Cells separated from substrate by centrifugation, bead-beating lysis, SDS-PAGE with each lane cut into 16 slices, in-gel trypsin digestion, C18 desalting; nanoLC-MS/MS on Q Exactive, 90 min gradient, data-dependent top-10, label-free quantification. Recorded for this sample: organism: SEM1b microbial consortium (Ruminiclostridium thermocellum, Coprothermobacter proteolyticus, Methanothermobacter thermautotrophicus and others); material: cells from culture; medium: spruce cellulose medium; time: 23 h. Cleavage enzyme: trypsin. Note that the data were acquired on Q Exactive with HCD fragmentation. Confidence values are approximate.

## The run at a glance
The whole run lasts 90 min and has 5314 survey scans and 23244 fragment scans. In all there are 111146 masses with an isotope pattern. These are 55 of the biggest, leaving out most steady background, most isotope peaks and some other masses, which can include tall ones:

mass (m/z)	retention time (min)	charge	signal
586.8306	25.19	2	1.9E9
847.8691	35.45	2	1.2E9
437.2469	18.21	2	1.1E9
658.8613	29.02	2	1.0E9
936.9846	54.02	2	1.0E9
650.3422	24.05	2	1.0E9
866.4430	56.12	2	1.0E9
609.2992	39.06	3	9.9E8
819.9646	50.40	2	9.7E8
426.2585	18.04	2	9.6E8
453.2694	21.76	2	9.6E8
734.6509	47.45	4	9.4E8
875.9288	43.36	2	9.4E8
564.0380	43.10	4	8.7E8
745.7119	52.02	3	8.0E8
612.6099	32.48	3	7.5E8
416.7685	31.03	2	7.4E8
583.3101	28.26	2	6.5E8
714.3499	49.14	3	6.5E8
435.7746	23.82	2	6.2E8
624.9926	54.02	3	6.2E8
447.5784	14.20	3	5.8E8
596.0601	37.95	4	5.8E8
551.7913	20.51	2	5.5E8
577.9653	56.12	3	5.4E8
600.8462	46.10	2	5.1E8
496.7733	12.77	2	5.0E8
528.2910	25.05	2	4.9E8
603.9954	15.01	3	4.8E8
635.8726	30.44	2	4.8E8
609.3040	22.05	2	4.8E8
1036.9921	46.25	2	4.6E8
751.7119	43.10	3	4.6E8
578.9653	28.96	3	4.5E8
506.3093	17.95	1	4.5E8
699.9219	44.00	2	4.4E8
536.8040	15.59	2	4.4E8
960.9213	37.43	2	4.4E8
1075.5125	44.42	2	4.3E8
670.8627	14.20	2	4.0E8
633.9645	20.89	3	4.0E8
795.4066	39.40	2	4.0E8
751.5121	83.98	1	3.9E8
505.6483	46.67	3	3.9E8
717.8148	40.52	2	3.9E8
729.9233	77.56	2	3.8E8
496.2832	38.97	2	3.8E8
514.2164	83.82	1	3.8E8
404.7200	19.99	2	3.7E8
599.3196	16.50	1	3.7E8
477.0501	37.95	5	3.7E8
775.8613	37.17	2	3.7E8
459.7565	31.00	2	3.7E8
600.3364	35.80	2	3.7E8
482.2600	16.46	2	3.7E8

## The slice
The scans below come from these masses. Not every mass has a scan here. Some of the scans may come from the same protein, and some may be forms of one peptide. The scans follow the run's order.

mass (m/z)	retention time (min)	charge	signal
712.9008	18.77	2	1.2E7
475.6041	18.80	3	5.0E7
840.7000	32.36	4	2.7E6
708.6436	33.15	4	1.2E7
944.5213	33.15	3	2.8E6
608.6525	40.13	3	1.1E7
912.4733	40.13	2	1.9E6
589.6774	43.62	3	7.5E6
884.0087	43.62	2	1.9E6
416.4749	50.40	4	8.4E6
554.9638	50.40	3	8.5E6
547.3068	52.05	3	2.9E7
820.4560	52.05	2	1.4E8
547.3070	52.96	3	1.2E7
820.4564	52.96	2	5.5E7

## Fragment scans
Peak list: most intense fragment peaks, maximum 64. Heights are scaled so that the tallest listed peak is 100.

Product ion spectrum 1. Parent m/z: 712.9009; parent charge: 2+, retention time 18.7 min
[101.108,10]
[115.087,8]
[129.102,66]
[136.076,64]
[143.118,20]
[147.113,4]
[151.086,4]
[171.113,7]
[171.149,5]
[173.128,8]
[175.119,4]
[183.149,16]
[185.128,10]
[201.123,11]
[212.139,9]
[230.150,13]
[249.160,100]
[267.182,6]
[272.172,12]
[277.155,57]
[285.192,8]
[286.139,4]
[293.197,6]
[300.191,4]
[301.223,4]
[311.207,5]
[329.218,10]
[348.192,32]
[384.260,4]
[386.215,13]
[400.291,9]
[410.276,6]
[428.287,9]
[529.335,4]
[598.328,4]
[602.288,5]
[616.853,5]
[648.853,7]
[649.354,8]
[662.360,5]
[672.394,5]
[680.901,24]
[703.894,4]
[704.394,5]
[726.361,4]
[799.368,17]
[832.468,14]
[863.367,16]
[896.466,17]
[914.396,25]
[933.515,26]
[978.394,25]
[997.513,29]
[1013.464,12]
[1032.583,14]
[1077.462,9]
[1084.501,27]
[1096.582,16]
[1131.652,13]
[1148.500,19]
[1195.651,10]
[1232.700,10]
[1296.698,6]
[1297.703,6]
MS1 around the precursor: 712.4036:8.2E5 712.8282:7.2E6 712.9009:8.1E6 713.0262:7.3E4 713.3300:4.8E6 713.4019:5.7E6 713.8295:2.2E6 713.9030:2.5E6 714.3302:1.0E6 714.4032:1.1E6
Matches:
#1 KTVVTGIEM[Oxidation]FRK, 99%
Source protein: Elongation factor Tu (tuf, A3DJ00, Acetivibrio thermocellus)
Peak assignments: 101.108 a1; 129.102 y1-18; 147.113 y1; 212.139 b2-18; 230.150 b2; 301.223 a3; 311.207 b3-18; 329.218 b3; 400.291 a4; 410.276 b4-18; 428.287 b4; 529.335 b5; 598.328 y10(2+); 616.853 y11-64(2+); 648.853 y11(2+); 649.354 y11(2+) M+1; 662.360 y5-64; 680.901 prec-64(2+); 703.894 prec-18(2+); 704.394 prec-18(2+) M+1; 726.361 y5; 832.468 y7-64; 896.466 y7; 933.515 y8-64; 997.513 y8; 1032.583 y9-64; 1096.582 y9; 1131.652 y10-64; 1195.651 y10; 1232.700 y11-64; 1296.698 y11; 1297.703 y11 M+1
Likely co-fragmented peptide: YIAVDGGM[Oxidation]TDNPR/2 at m/z 712.83, with 175.119 y1; 272.172 y2; 277.155 b2; 348.192 b3; 386.215 y3; 602.288 y5; 863.367 y8; 978.394 y9; 1077.462 y10; 1148.500 y11

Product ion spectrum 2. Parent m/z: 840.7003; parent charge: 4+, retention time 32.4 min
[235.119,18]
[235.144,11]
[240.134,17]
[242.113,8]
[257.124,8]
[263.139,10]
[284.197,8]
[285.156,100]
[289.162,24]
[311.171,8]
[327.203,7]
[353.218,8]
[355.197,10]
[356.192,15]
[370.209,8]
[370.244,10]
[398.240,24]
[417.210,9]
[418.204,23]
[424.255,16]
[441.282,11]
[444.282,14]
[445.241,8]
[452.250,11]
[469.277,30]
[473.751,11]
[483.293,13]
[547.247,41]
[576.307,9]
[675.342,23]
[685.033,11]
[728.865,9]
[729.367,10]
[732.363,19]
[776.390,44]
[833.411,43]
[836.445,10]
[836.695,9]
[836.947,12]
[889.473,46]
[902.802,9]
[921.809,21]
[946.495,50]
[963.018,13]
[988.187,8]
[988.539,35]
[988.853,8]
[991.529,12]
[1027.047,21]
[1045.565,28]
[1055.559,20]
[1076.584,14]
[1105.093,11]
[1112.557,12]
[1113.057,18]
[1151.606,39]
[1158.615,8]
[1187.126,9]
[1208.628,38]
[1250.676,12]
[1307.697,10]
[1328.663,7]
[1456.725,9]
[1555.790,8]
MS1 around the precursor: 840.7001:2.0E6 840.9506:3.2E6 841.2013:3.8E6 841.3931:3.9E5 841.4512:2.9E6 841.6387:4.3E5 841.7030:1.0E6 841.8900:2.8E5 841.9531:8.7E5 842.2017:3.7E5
Matches:
#1 GQVLAKPGSIK[Carbamidomethyl]PHTYFEAQVYVLTKEEGGR, 30%
#2 GQVLAK[Carbamidomethyl]PGSIKPHTYFEAQVYVLTKEEGGR, 30%
#3 GQVLAKPGSIKPHTYFEAQVYVLTK[Carbamidomethyl]EEGGR, 5%
#4 GQVLAKPGSIKPH[Carbamidomethyl]TYFEAQVYVLTKEEGGR, 5%
#5 something unlisted, 30%
Source protein: Elongation factor Tu (tuf, A3DJ00, Acetivibrio thermocellus), if the peptide is right
Peak assignments, taking the likeliest candidate: 235.119 internal-PH; 235.144 internal-VY-28; 242.113 internal-PGS; 263.139 internal-VY; 284.197 internal-VLA; 285.156 b3; 289.162 y3; 355.197 internal-PGSI; 370.209 internal-KPGS; 370.244 a4; 398.240 b4; 418.204 y4; 441.282 a5; 445.241 y8(2+); 452.250 b5-17; 469.277 b5; 483.293 internal-SIK[Carbamidomethyl]P; 547.247 y5; 576.307 y10(2+); 675.342 y6; 776.390 y7; 836.445 prec-17(4+); 836.695 prec-17(4+) M+1; 836.947 prec-17(4+) M+2; 889.473 y8; 921.809 y24(3+); 988.187 y26(3+); 988.539 y9; 991.529 b18(2+); 1055.559 b19(2+); 1105.093 b20(2+); 1112.557 y19(2+); 1113.057 y19(2+) M+1; 1151.606 y10; 1250.676 y11

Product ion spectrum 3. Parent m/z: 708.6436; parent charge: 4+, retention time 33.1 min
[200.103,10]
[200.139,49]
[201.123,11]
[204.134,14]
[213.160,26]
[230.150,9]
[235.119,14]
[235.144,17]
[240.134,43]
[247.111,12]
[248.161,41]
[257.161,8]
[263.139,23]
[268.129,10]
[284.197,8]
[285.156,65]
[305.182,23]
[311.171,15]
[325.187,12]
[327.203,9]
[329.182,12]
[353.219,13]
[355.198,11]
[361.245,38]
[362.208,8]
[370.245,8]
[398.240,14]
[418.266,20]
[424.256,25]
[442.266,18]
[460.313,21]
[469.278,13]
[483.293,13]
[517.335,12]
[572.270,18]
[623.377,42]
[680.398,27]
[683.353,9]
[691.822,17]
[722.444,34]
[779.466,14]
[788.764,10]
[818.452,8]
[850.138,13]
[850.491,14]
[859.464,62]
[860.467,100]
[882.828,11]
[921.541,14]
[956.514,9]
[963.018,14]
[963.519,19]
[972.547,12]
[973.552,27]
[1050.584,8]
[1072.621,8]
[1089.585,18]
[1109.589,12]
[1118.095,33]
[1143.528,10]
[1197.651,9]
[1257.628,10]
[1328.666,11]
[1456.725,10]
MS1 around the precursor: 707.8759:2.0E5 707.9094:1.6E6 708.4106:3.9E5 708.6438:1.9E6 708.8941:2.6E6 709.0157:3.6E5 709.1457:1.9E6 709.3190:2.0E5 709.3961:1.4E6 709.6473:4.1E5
Matches:
#1 GQVLAKPGSIKPH[Carbamidomethyl]TYFEAQVYVLTK, 25%
#2 GQVLAKPGSIK[Carbamidomethyl]PHTYFEAQVYVLTK, 25%
#3 GQVLAK[Carbamidomethyl]PGSIKPHTYFEAQVYVLTK, 20%
#4 something unlisted, 30%
Source protein: Elongation factor Tu (tuf, A3DJ00, Acetivibrio thermocellus), if the peptide is right
Peak assignments, taking the likeliest candidate: 230.150 y2-18; 248.161 y2; 257.161 a3; 268.129 b3-17; 284.197 internal-VLA; 285.156 b3; 355.198 internal-PGSI; 361.245 y3; 362.208 internal-VYV; 370.245 a4; 398.240 b4; 460.313 y4; 469.278 b5; 483.293 internal-PGSIK; 623.377 y5; 722.444 y6; 882.828 y23(3+); 921.541 y8; 1050.584 y9; 1109.589 y19-17(2+); 1118.095 y19(2+); 1197.651 y10

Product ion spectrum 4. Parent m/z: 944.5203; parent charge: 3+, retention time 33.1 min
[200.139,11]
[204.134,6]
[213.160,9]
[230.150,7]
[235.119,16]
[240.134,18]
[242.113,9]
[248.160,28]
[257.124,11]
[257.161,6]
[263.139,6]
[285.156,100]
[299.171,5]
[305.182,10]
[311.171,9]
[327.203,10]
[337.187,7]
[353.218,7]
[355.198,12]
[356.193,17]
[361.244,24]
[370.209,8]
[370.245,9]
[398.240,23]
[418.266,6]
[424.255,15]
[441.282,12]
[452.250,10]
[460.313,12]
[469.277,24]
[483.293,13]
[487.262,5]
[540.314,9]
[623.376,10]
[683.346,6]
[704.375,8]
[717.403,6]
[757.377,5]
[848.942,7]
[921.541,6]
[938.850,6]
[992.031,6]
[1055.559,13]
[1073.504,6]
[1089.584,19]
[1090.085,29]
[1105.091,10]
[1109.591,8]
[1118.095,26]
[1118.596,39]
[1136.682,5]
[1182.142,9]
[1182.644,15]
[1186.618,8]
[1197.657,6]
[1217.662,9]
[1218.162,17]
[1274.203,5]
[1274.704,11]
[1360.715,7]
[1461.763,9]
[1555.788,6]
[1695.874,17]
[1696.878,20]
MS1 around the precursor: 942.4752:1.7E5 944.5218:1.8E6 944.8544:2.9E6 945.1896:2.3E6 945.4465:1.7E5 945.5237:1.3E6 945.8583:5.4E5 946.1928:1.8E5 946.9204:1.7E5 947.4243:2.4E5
Matches:
#1 GQVLAK[Carbamidomethyl]PGSIKPHTYFEAQVYVLTK, 35%
#2 GQVLAKPGSIK[Carbamidomethyl]PHTYFEAQVYVLTK, 35%
#3 something unlisted, 30%
Source protein: Elongation factor Tu (tuf, A3DJ00, Acetivibrio thermocellus), if the peptide is right
Peak assignments, taking the likeliest candidate: 213.160 internal-VL; 230.150 y2-18; 235.119 internal-PH; 242.113 internal-PGS; 248.160 y2; 257.161 a3; 263.139 internal-VY; 285.156 b3; 299.171 internal-AQV; 355.198 internal-PGSI; 361.244 y3; 370.245 a4; 398.240 b4; 441.282 a5; 452.250 b5-17; 460.313 y4; 469.277 b5; 483.293 internal-PGSIK; 623.376 y5; 921.541 y8; 938.850 prec-17(3+); 1055.559 b19(2+); 1089.584 y19(2+); 1090.085 y19(2+) M+1; 1105.091 b20(2+); 1136.682 b11; 1182.142 y20(2+); 1182.644 y20(2+) M+1; 1186.618 b21(2+); 1197.657 y10; 1217.662 y21(2+); 1218.162 y21(2+) M+1; 1274.203 y22(2+); 1274.704 y22(2+) M+1; 1360.715 y11; 1461.763 y12; 1695.874 y14; 1696.878 y14 M+1

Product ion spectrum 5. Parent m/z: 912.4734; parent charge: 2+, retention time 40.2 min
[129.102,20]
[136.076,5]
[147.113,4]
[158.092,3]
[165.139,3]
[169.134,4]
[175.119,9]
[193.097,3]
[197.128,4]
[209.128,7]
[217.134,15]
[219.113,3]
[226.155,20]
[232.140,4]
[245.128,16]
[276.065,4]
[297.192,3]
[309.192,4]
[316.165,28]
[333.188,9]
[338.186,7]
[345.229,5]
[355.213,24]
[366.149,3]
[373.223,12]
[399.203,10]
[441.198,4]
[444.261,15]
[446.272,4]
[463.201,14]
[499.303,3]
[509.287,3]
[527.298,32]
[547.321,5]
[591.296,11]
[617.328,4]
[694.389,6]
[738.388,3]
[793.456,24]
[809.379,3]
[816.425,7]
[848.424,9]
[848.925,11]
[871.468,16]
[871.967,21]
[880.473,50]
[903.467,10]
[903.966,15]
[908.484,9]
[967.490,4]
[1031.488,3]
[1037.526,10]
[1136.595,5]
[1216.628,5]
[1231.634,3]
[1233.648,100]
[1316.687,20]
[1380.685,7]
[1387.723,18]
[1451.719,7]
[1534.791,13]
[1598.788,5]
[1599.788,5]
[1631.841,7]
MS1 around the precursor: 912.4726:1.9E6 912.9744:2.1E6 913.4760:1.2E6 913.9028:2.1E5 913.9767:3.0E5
Matches:
#1 KPFAM[Oxidation]PVEDVFTITGR, 99%
Source protein: Elongation factor Tu (tuf, A3DJ00, Acetivibrio thermocellus)
Peak assignments: 158.092 y1-17; 169.134 internal-PV-28; 175.119 y1; 197.128 internal-PV; 209.128 b2-17; 217.134 internal-PF-28; 219.113 internal-FA; 226.155 b2; 232.140 y2; 245.128 internal-PF; 316.165 y3-17; 333.188 y3; 345.229 a3; 355.213 b3-18; 366.149 internal-FAM[Oxidation]; 373.223 b3; 441.198 internal-PVED; 444.261 b4; 446.272 y4; 463.201 internal-PFAM[Oxidation]; 527.298 b5-64; 547.321 y5; 591.296 b5; 617.328 y11(2+); 694.389 y6; 793.456 y7; 816.425 y15-64(2+); 848.424 y15(2+); 848.925 y15(2+) M+1; 880.473 prec-64(2+); 903.467 prec-18(2+); 903.966 prec-17(2+); 908.484 y8; 967.490 b9-64; 1031.488 b9; 1037.526 y9; 1136.595 y10; 1216.628 y11-17; 1233.648 y11; 1316.687 y12-64; 1380.685 y12; 1387.723 y13-64; 1451.719 y13; 1534.791 y14-64; 1598.788 y14; 1599.788 y14 M+1; 1631.841 y15-64

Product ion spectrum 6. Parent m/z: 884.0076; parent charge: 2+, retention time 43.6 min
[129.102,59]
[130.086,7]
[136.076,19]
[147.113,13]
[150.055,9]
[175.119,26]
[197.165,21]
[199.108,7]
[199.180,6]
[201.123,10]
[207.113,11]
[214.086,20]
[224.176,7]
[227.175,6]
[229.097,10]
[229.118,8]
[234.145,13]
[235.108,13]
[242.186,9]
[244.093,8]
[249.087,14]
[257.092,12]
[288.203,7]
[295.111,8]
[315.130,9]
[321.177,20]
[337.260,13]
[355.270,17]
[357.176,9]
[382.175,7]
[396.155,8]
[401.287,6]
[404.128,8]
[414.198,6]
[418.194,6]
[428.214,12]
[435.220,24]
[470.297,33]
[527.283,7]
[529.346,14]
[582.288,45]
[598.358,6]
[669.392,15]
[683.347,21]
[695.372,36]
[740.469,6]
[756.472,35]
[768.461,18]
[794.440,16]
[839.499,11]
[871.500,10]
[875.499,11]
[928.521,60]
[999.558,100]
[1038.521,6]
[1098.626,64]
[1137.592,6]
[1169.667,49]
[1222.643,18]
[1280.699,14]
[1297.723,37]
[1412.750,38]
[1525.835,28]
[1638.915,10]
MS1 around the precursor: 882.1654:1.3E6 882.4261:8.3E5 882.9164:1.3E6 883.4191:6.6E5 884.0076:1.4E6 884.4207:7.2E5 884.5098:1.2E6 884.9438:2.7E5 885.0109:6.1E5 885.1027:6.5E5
Matches:
#1 KLLDQAVAGDNIGALLR, 99%
Source protein: Elongation factor Tu (tuf, A3DJ00, Acetivibrio thermocellus)
Peak assignments: 175.119 y1; 199.180 internal-LL-28; 201.123 internal-LD-28; 224.176 b2-18; 227.175 internal-LL; 229.118 internal-LD; 242.186 b2; 244.093 internal-DQ; 288.203 y2; 315.130 internal-DQA; 337.260 b3-18; 355.270 b3; 357.176 internal-LDQ; 401.287 y3; 414.198 internal-DQAV; 428.214 internal-LDQA; 470.297 b4; 529.346 y5; 598.358 b5; 669.392 b6; 740.469 a7; 756.472 y7; 768.461 b7; 839.499 b8; 871.500 y8; 875.499 prec-17(2+); 928.521 y9; 999.558 y10; 1098.626 y11; 1169.667 y12; 1280.699 y13-17; 1297.723 y13; 1412.750 y14; 1525.835 y15; 1638.915 y16

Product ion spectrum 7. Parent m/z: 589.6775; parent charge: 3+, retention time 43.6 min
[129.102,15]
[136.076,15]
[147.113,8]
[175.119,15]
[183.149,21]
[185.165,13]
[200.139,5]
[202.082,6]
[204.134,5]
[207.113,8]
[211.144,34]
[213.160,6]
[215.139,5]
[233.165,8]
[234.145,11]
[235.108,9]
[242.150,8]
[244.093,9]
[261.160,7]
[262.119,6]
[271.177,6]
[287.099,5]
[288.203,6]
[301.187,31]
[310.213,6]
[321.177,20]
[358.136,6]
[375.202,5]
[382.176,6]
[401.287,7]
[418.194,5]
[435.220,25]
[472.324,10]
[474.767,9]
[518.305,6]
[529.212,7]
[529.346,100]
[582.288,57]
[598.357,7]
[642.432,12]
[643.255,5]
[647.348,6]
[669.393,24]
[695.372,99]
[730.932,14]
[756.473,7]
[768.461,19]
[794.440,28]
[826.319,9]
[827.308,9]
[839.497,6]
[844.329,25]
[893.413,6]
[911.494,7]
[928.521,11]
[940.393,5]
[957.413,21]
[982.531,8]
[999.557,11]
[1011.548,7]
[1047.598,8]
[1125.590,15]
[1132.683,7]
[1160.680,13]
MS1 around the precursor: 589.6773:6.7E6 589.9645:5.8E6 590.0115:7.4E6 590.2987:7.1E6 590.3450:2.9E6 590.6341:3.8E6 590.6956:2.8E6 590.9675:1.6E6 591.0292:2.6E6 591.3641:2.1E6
The same neutral mass as scan 6, in a different charge state and at about the same time. The peaks in common include that scan's b8, y1, y2, y3, y5, y7, y9 and y10.
Matches:
#1 KLLDQAVAGDNIGALLR, 99%
Source protein: Elongation factor Tu (tuf, A3DJ00, Acetivibrio thermocellus)
Peak assignments: 175.119 y1; 242.150 internal-AVA; 244.093 internal-AGD; 271.177 y2-17; 287.099 internal-GDN; 288.203 y2; 358.136 internal-AGDN; 401.287 y3; 472.324 y4; 529.346 y5; 598.357 b5; 642.432 y6; 669.393 b6; 756.473 y7; 768.461 b7; 839.497 b8; 911.494 y9-17; 928.521 y9; 982.531 y10-17; 999.557 y10; 1011.548 b10; 1125.590 b11

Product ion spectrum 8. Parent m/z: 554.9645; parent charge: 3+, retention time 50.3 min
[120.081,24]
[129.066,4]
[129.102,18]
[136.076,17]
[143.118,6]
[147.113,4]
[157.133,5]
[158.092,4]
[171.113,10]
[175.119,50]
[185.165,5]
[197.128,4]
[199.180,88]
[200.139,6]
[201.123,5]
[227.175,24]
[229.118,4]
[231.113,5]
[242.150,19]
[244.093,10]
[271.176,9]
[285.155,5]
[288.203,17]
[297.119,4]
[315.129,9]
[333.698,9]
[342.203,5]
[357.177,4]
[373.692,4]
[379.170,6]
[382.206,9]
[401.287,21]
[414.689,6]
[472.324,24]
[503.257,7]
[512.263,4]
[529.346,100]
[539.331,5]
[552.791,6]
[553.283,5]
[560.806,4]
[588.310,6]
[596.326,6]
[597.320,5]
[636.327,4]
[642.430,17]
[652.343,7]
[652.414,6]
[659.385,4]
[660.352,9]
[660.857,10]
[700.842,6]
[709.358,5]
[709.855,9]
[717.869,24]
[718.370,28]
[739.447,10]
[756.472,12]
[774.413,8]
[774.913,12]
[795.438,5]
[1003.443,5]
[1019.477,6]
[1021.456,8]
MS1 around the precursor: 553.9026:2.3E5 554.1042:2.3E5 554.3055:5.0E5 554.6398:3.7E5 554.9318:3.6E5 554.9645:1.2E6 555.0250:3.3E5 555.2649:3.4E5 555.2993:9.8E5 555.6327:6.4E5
Relative to scan 6, the neutral mass is about 104.13 Da lighter. The peaks in common include scan 6's y1, y2, y3, y5 and y7.
Matches:
#1 LLDQAVAGDNIGALLR and an aluminium ion in place of three protons (+23.958 Da), position not fixed by the fragments, 90%
Source protein: Elongation factor Tu (tuf, A3DJ00, Acetivibrio thermocellus)
Peak assignments: 129.066 internal-AG; 143.118 internal-AV-28; 158.092 y1-17; 171.113 internal-AV; 175.119 y1; 199.180 a2; 201.123 internal-LD-28; 227.175 b2; 229.118 internal-LD; 242.150 internal-AVA; 244.093 internal-DQ; 271.176 y2-17; 285.155 internal-NIG; 288.203 y2; 315.129 internal-DQA; 342.203 b3; 357.177 internal-LDQ; 401.287 y3; 472.324 y4; 503.257 y10-18(2+); 512.263 y10(2+); 529.346 y5; 552.791 y11-18(2+); 553.283 y11-17(2+); 588.310 y12-18(2+); 597.320 y12(2+); 642.430 y6; 652.343 y13-18(2+); 709.855 y14-18(2+); 739.447 y7-17; 756.472 y7; 1003.443 b10-18; 1021.456 b10

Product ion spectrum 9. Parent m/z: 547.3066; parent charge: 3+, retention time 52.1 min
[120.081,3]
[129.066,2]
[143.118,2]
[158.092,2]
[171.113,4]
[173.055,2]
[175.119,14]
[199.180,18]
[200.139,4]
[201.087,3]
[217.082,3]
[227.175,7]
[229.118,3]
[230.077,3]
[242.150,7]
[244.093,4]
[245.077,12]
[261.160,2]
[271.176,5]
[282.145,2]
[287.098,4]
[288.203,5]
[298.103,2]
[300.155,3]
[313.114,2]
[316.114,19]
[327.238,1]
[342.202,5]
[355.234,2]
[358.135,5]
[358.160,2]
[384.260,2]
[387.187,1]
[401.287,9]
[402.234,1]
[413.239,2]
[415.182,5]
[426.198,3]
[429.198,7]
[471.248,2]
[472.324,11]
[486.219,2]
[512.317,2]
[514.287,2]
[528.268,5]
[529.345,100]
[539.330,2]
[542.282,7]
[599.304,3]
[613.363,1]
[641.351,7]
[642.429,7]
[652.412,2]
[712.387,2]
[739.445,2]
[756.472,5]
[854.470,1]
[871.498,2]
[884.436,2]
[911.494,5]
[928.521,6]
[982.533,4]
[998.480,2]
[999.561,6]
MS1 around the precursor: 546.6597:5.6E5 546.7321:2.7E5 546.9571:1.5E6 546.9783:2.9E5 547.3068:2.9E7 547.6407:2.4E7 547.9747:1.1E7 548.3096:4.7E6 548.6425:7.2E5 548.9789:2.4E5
Against scan 8, the neutral mass is about 22.97 Da lighter. Recurring here: that scan's b3, y1, y2, y3, y4, y5, y6 and y7. Moved by the same mass: that scan's b10 to 998.480.
Matches:
#1 LLDQ[Deamidated]AVAGDNIGALLR, 99%
Source protein: Elongation factor Tu (tuf, A3DJ00, Acetivibrio thermocellus)
Peak assignments: 129.066 internal-AG; 143.118 internal-AV-28; 158.092 y1-17; 171.113 internal-AV; 173.055 internal-GD; 175.119 y1; 199.180 a2; 201.087 internal-Q[Deamidated]A; 217.082 internal-DQ[Deamidated]-28; 227.175 b2; 229.118 internal-LD; 230.077 internal-DN; 242.150 internal-AVA; 244.093 internal-AGD; 245.077 internal-DQ[Deamidated]; 271.176 y2-17; 287.098 internal-GDN; 288.203 y2; 300.155 internal-Q[Deamidated]AV; 316.114 internal-DQ[Deamidated]A; 342.202 b3; 355.234 internal-IGAL; 358.135 internal-AGDN; 358.160 internal-LDQ[Deamidated]; 384.260 y3-17; 401.287 y3; 415.182 internal-DQ[Deamidated]AV; 429.198 internal-LDQ[Deamidated]A; 471.248 b4; 472.324 y4; 512.317 y5-17; 514.287 a5; 529.345 y5; 542.282 b5; 641.351 b6; 642.429 y6; 712.387 b7; 739.445 y7-17; 756.472 y7; 854.470 y8-17; 871.498 y8; 884.436 b9; 911.494 y9-17; 928.521 y9; 982.533 y10-17; 998.480 b10; 999.561 y10

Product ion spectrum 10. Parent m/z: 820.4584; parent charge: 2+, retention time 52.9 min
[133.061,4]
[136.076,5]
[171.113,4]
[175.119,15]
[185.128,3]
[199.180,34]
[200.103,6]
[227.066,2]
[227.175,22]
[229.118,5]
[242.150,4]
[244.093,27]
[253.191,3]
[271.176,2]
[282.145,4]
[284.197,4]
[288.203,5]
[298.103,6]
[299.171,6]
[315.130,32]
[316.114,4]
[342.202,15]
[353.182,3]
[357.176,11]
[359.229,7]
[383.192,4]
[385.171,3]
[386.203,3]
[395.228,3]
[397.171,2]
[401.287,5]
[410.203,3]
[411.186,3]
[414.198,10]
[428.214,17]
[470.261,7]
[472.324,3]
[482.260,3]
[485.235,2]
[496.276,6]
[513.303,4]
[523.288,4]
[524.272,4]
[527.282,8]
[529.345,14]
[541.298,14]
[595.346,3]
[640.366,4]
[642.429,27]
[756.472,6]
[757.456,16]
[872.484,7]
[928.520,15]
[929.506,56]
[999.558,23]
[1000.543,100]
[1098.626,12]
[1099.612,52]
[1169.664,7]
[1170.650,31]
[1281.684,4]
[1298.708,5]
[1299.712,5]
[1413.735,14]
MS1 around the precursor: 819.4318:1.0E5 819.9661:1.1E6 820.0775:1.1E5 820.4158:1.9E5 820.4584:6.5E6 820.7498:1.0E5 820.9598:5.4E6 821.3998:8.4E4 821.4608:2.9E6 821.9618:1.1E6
The same neutral mass as scan 9, in a different charge state. A modification may sit on another residue here, which would move the fragments between the two sites. Shared peaks include that scan's b2, b3, y1, y2, y3, y4, y5 and y6.
Matches:
#1 LLDQAVAGDN[Deamidated]IGALLR, 98%
Source protein: Elongation factor Tu (tuf, A3DJ00, Acetivibrio thermocellus)
Peak assignments: 171.113 internal-AV; 175.119 y1; 185.128 internal-AL; 199.180 a2; 200.103 internal-QA; 227.175 b2; 229.118 internal-LD; 242.150 internal-AVA; 244.093 internal-DQ; 271.176 y2-17; 288.203 y2; 299.171 internal-QAV; 315.130 internal-DQA; 342.202 b3; 357.176 internal-LDQ; 401.287 y3; 414.198 internal-DQAV; 428.214 internal-LDQA; 470.261 b4; 472.324 y4; 513.303 a5; 523.288 b5-18; 524.272 b5-17; 529.345 y5; 541.298 b5; 640.366 b6; 642.429 y6; 757.456 y7; 872.484 y8; 929.506 y9; 1000.543 y10; 1099.612 y11; 1170.650 y12; 1281.684 y13-17; 1298.708 y13; 1299.712 y13 M+1; 1413.735 y14

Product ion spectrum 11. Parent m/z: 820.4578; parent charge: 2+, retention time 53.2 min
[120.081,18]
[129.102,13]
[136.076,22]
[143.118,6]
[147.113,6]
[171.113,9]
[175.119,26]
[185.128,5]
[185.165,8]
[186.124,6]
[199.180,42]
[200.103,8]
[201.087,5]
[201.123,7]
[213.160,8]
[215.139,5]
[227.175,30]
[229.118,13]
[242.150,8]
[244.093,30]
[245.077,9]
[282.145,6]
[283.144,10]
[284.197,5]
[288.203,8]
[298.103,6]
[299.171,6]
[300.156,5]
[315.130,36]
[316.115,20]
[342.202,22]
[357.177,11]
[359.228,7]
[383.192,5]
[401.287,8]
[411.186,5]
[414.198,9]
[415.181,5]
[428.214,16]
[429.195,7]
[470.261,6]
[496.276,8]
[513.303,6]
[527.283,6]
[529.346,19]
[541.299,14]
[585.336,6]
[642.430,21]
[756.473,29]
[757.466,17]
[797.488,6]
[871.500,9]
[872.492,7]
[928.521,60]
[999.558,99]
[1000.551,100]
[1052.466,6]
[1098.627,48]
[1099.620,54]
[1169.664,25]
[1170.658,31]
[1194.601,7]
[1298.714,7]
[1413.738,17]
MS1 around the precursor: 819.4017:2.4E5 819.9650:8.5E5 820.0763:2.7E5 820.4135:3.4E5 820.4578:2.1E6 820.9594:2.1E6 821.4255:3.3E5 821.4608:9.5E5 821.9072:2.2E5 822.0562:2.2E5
Matches:
#1 LLDQAVAGDNIGALLR selected as M+1, 40%
#2 LLDQ[Deamidated]AVAGDNIGALLR, 20%
#3 something unlisted, 40%
Source protein: Elongation factor Tu (tuf, A3DJ00, Acetivibrio thermocellus), if the peptide is right
Peak assignments, taking the likeliest candidate: 143.118 internal-AV-28; 171.113 internal-AV; 175.119 y1; 185.128 internal-AL; 199.180 a2; 200.103 internal-QA; 201.123 internal-LD-28; 227.175 b2; 229.118 internal-LD; 242.150 internal-AVA; 244.093 internal-DQ; 288.203 y2; 299.171 internal-QAV; 315.130 internal-DQA; 342.202 b3; 357.177 internal-LDQ; 401.287 y3; 414.198 internal-DQAV; 428.214 internal-LDQA; 470.261 b4; 513.303 a5; 529.346 y5; 541.299 b5; 585.336 y12(2+); 642.430 y6; 756.473 y7; 871.500 y8; 928.521 y9; 999.558 y10; 1098.627 y11; 1169.664 y12; 1170.658 y12 M+1

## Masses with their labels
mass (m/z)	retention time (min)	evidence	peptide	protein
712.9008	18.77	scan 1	KTVVTGIEM[Oxidation]FRK	tuf
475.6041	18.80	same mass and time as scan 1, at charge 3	KTVVTGIEM[Oxidation]FRK	tuf
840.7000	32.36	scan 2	GQVLAKPGSIK[Carbamidomethyl]PHTYFEAQVYVLTKEEGGR (only a guess)	tuf, if the peptide is right
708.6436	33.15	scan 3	GQVLAKPGSIKPH[Carbamidomethyl]TYFEAQVYVLTK (only a guess)	tuf, if the peptide is right
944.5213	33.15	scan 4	GQVLAK[Carbamidomethyl]PGSIKPHTYFEAQVYVLTK (only a guess)	tuf, if the peptide is right
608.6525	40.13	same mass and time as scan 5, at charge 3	KPFAM[Oxidation]PVEDVFTITGR	tuf
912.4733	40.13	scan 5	KPFAM[Oxidation]PVEDVFTITGR	tuf
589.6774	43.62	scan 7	KLLDQAVAGDNIGALLR	tuf
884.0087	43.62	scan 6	KLLDQAVAGDNIGALLR	tuf
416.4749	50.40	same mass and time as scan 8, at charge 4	LLDQAVAGDNIGALLR, carrying an aluminium ion in place of three protons (+23.958 Da) at an undetermined site	tuf
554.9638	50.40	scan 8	LLDQAVAGDNIGALLR with an aluminium ion in place of three protons (+23.958 Da); the site is not settled	tuf
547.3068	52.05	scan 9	LLDQ[Deamidated]AVAGDNIGALLR	tuf
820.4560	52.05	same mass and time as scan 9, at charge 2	LLDQ[Deamidated]AVAGDNIGALLR	tuf
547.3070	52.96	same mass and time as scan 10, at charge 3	LLDQAVAGDN[Deamidated]IGALLR	tuf
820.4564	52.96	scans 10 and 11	LLDQAVAGDN[Deamidated]IGALLR	tuf

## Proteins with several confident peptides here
- Scans 1, 5, 6, 7, 8, 9 and 10: 4 peptides of Elongation factor Tu (tuf, A3DJ00, Acetivibrio thermocellus). These scans cover residues 214-229 and 259-286 of its 400 residues. Scans 2, 3, 4 and 11 may belong here too.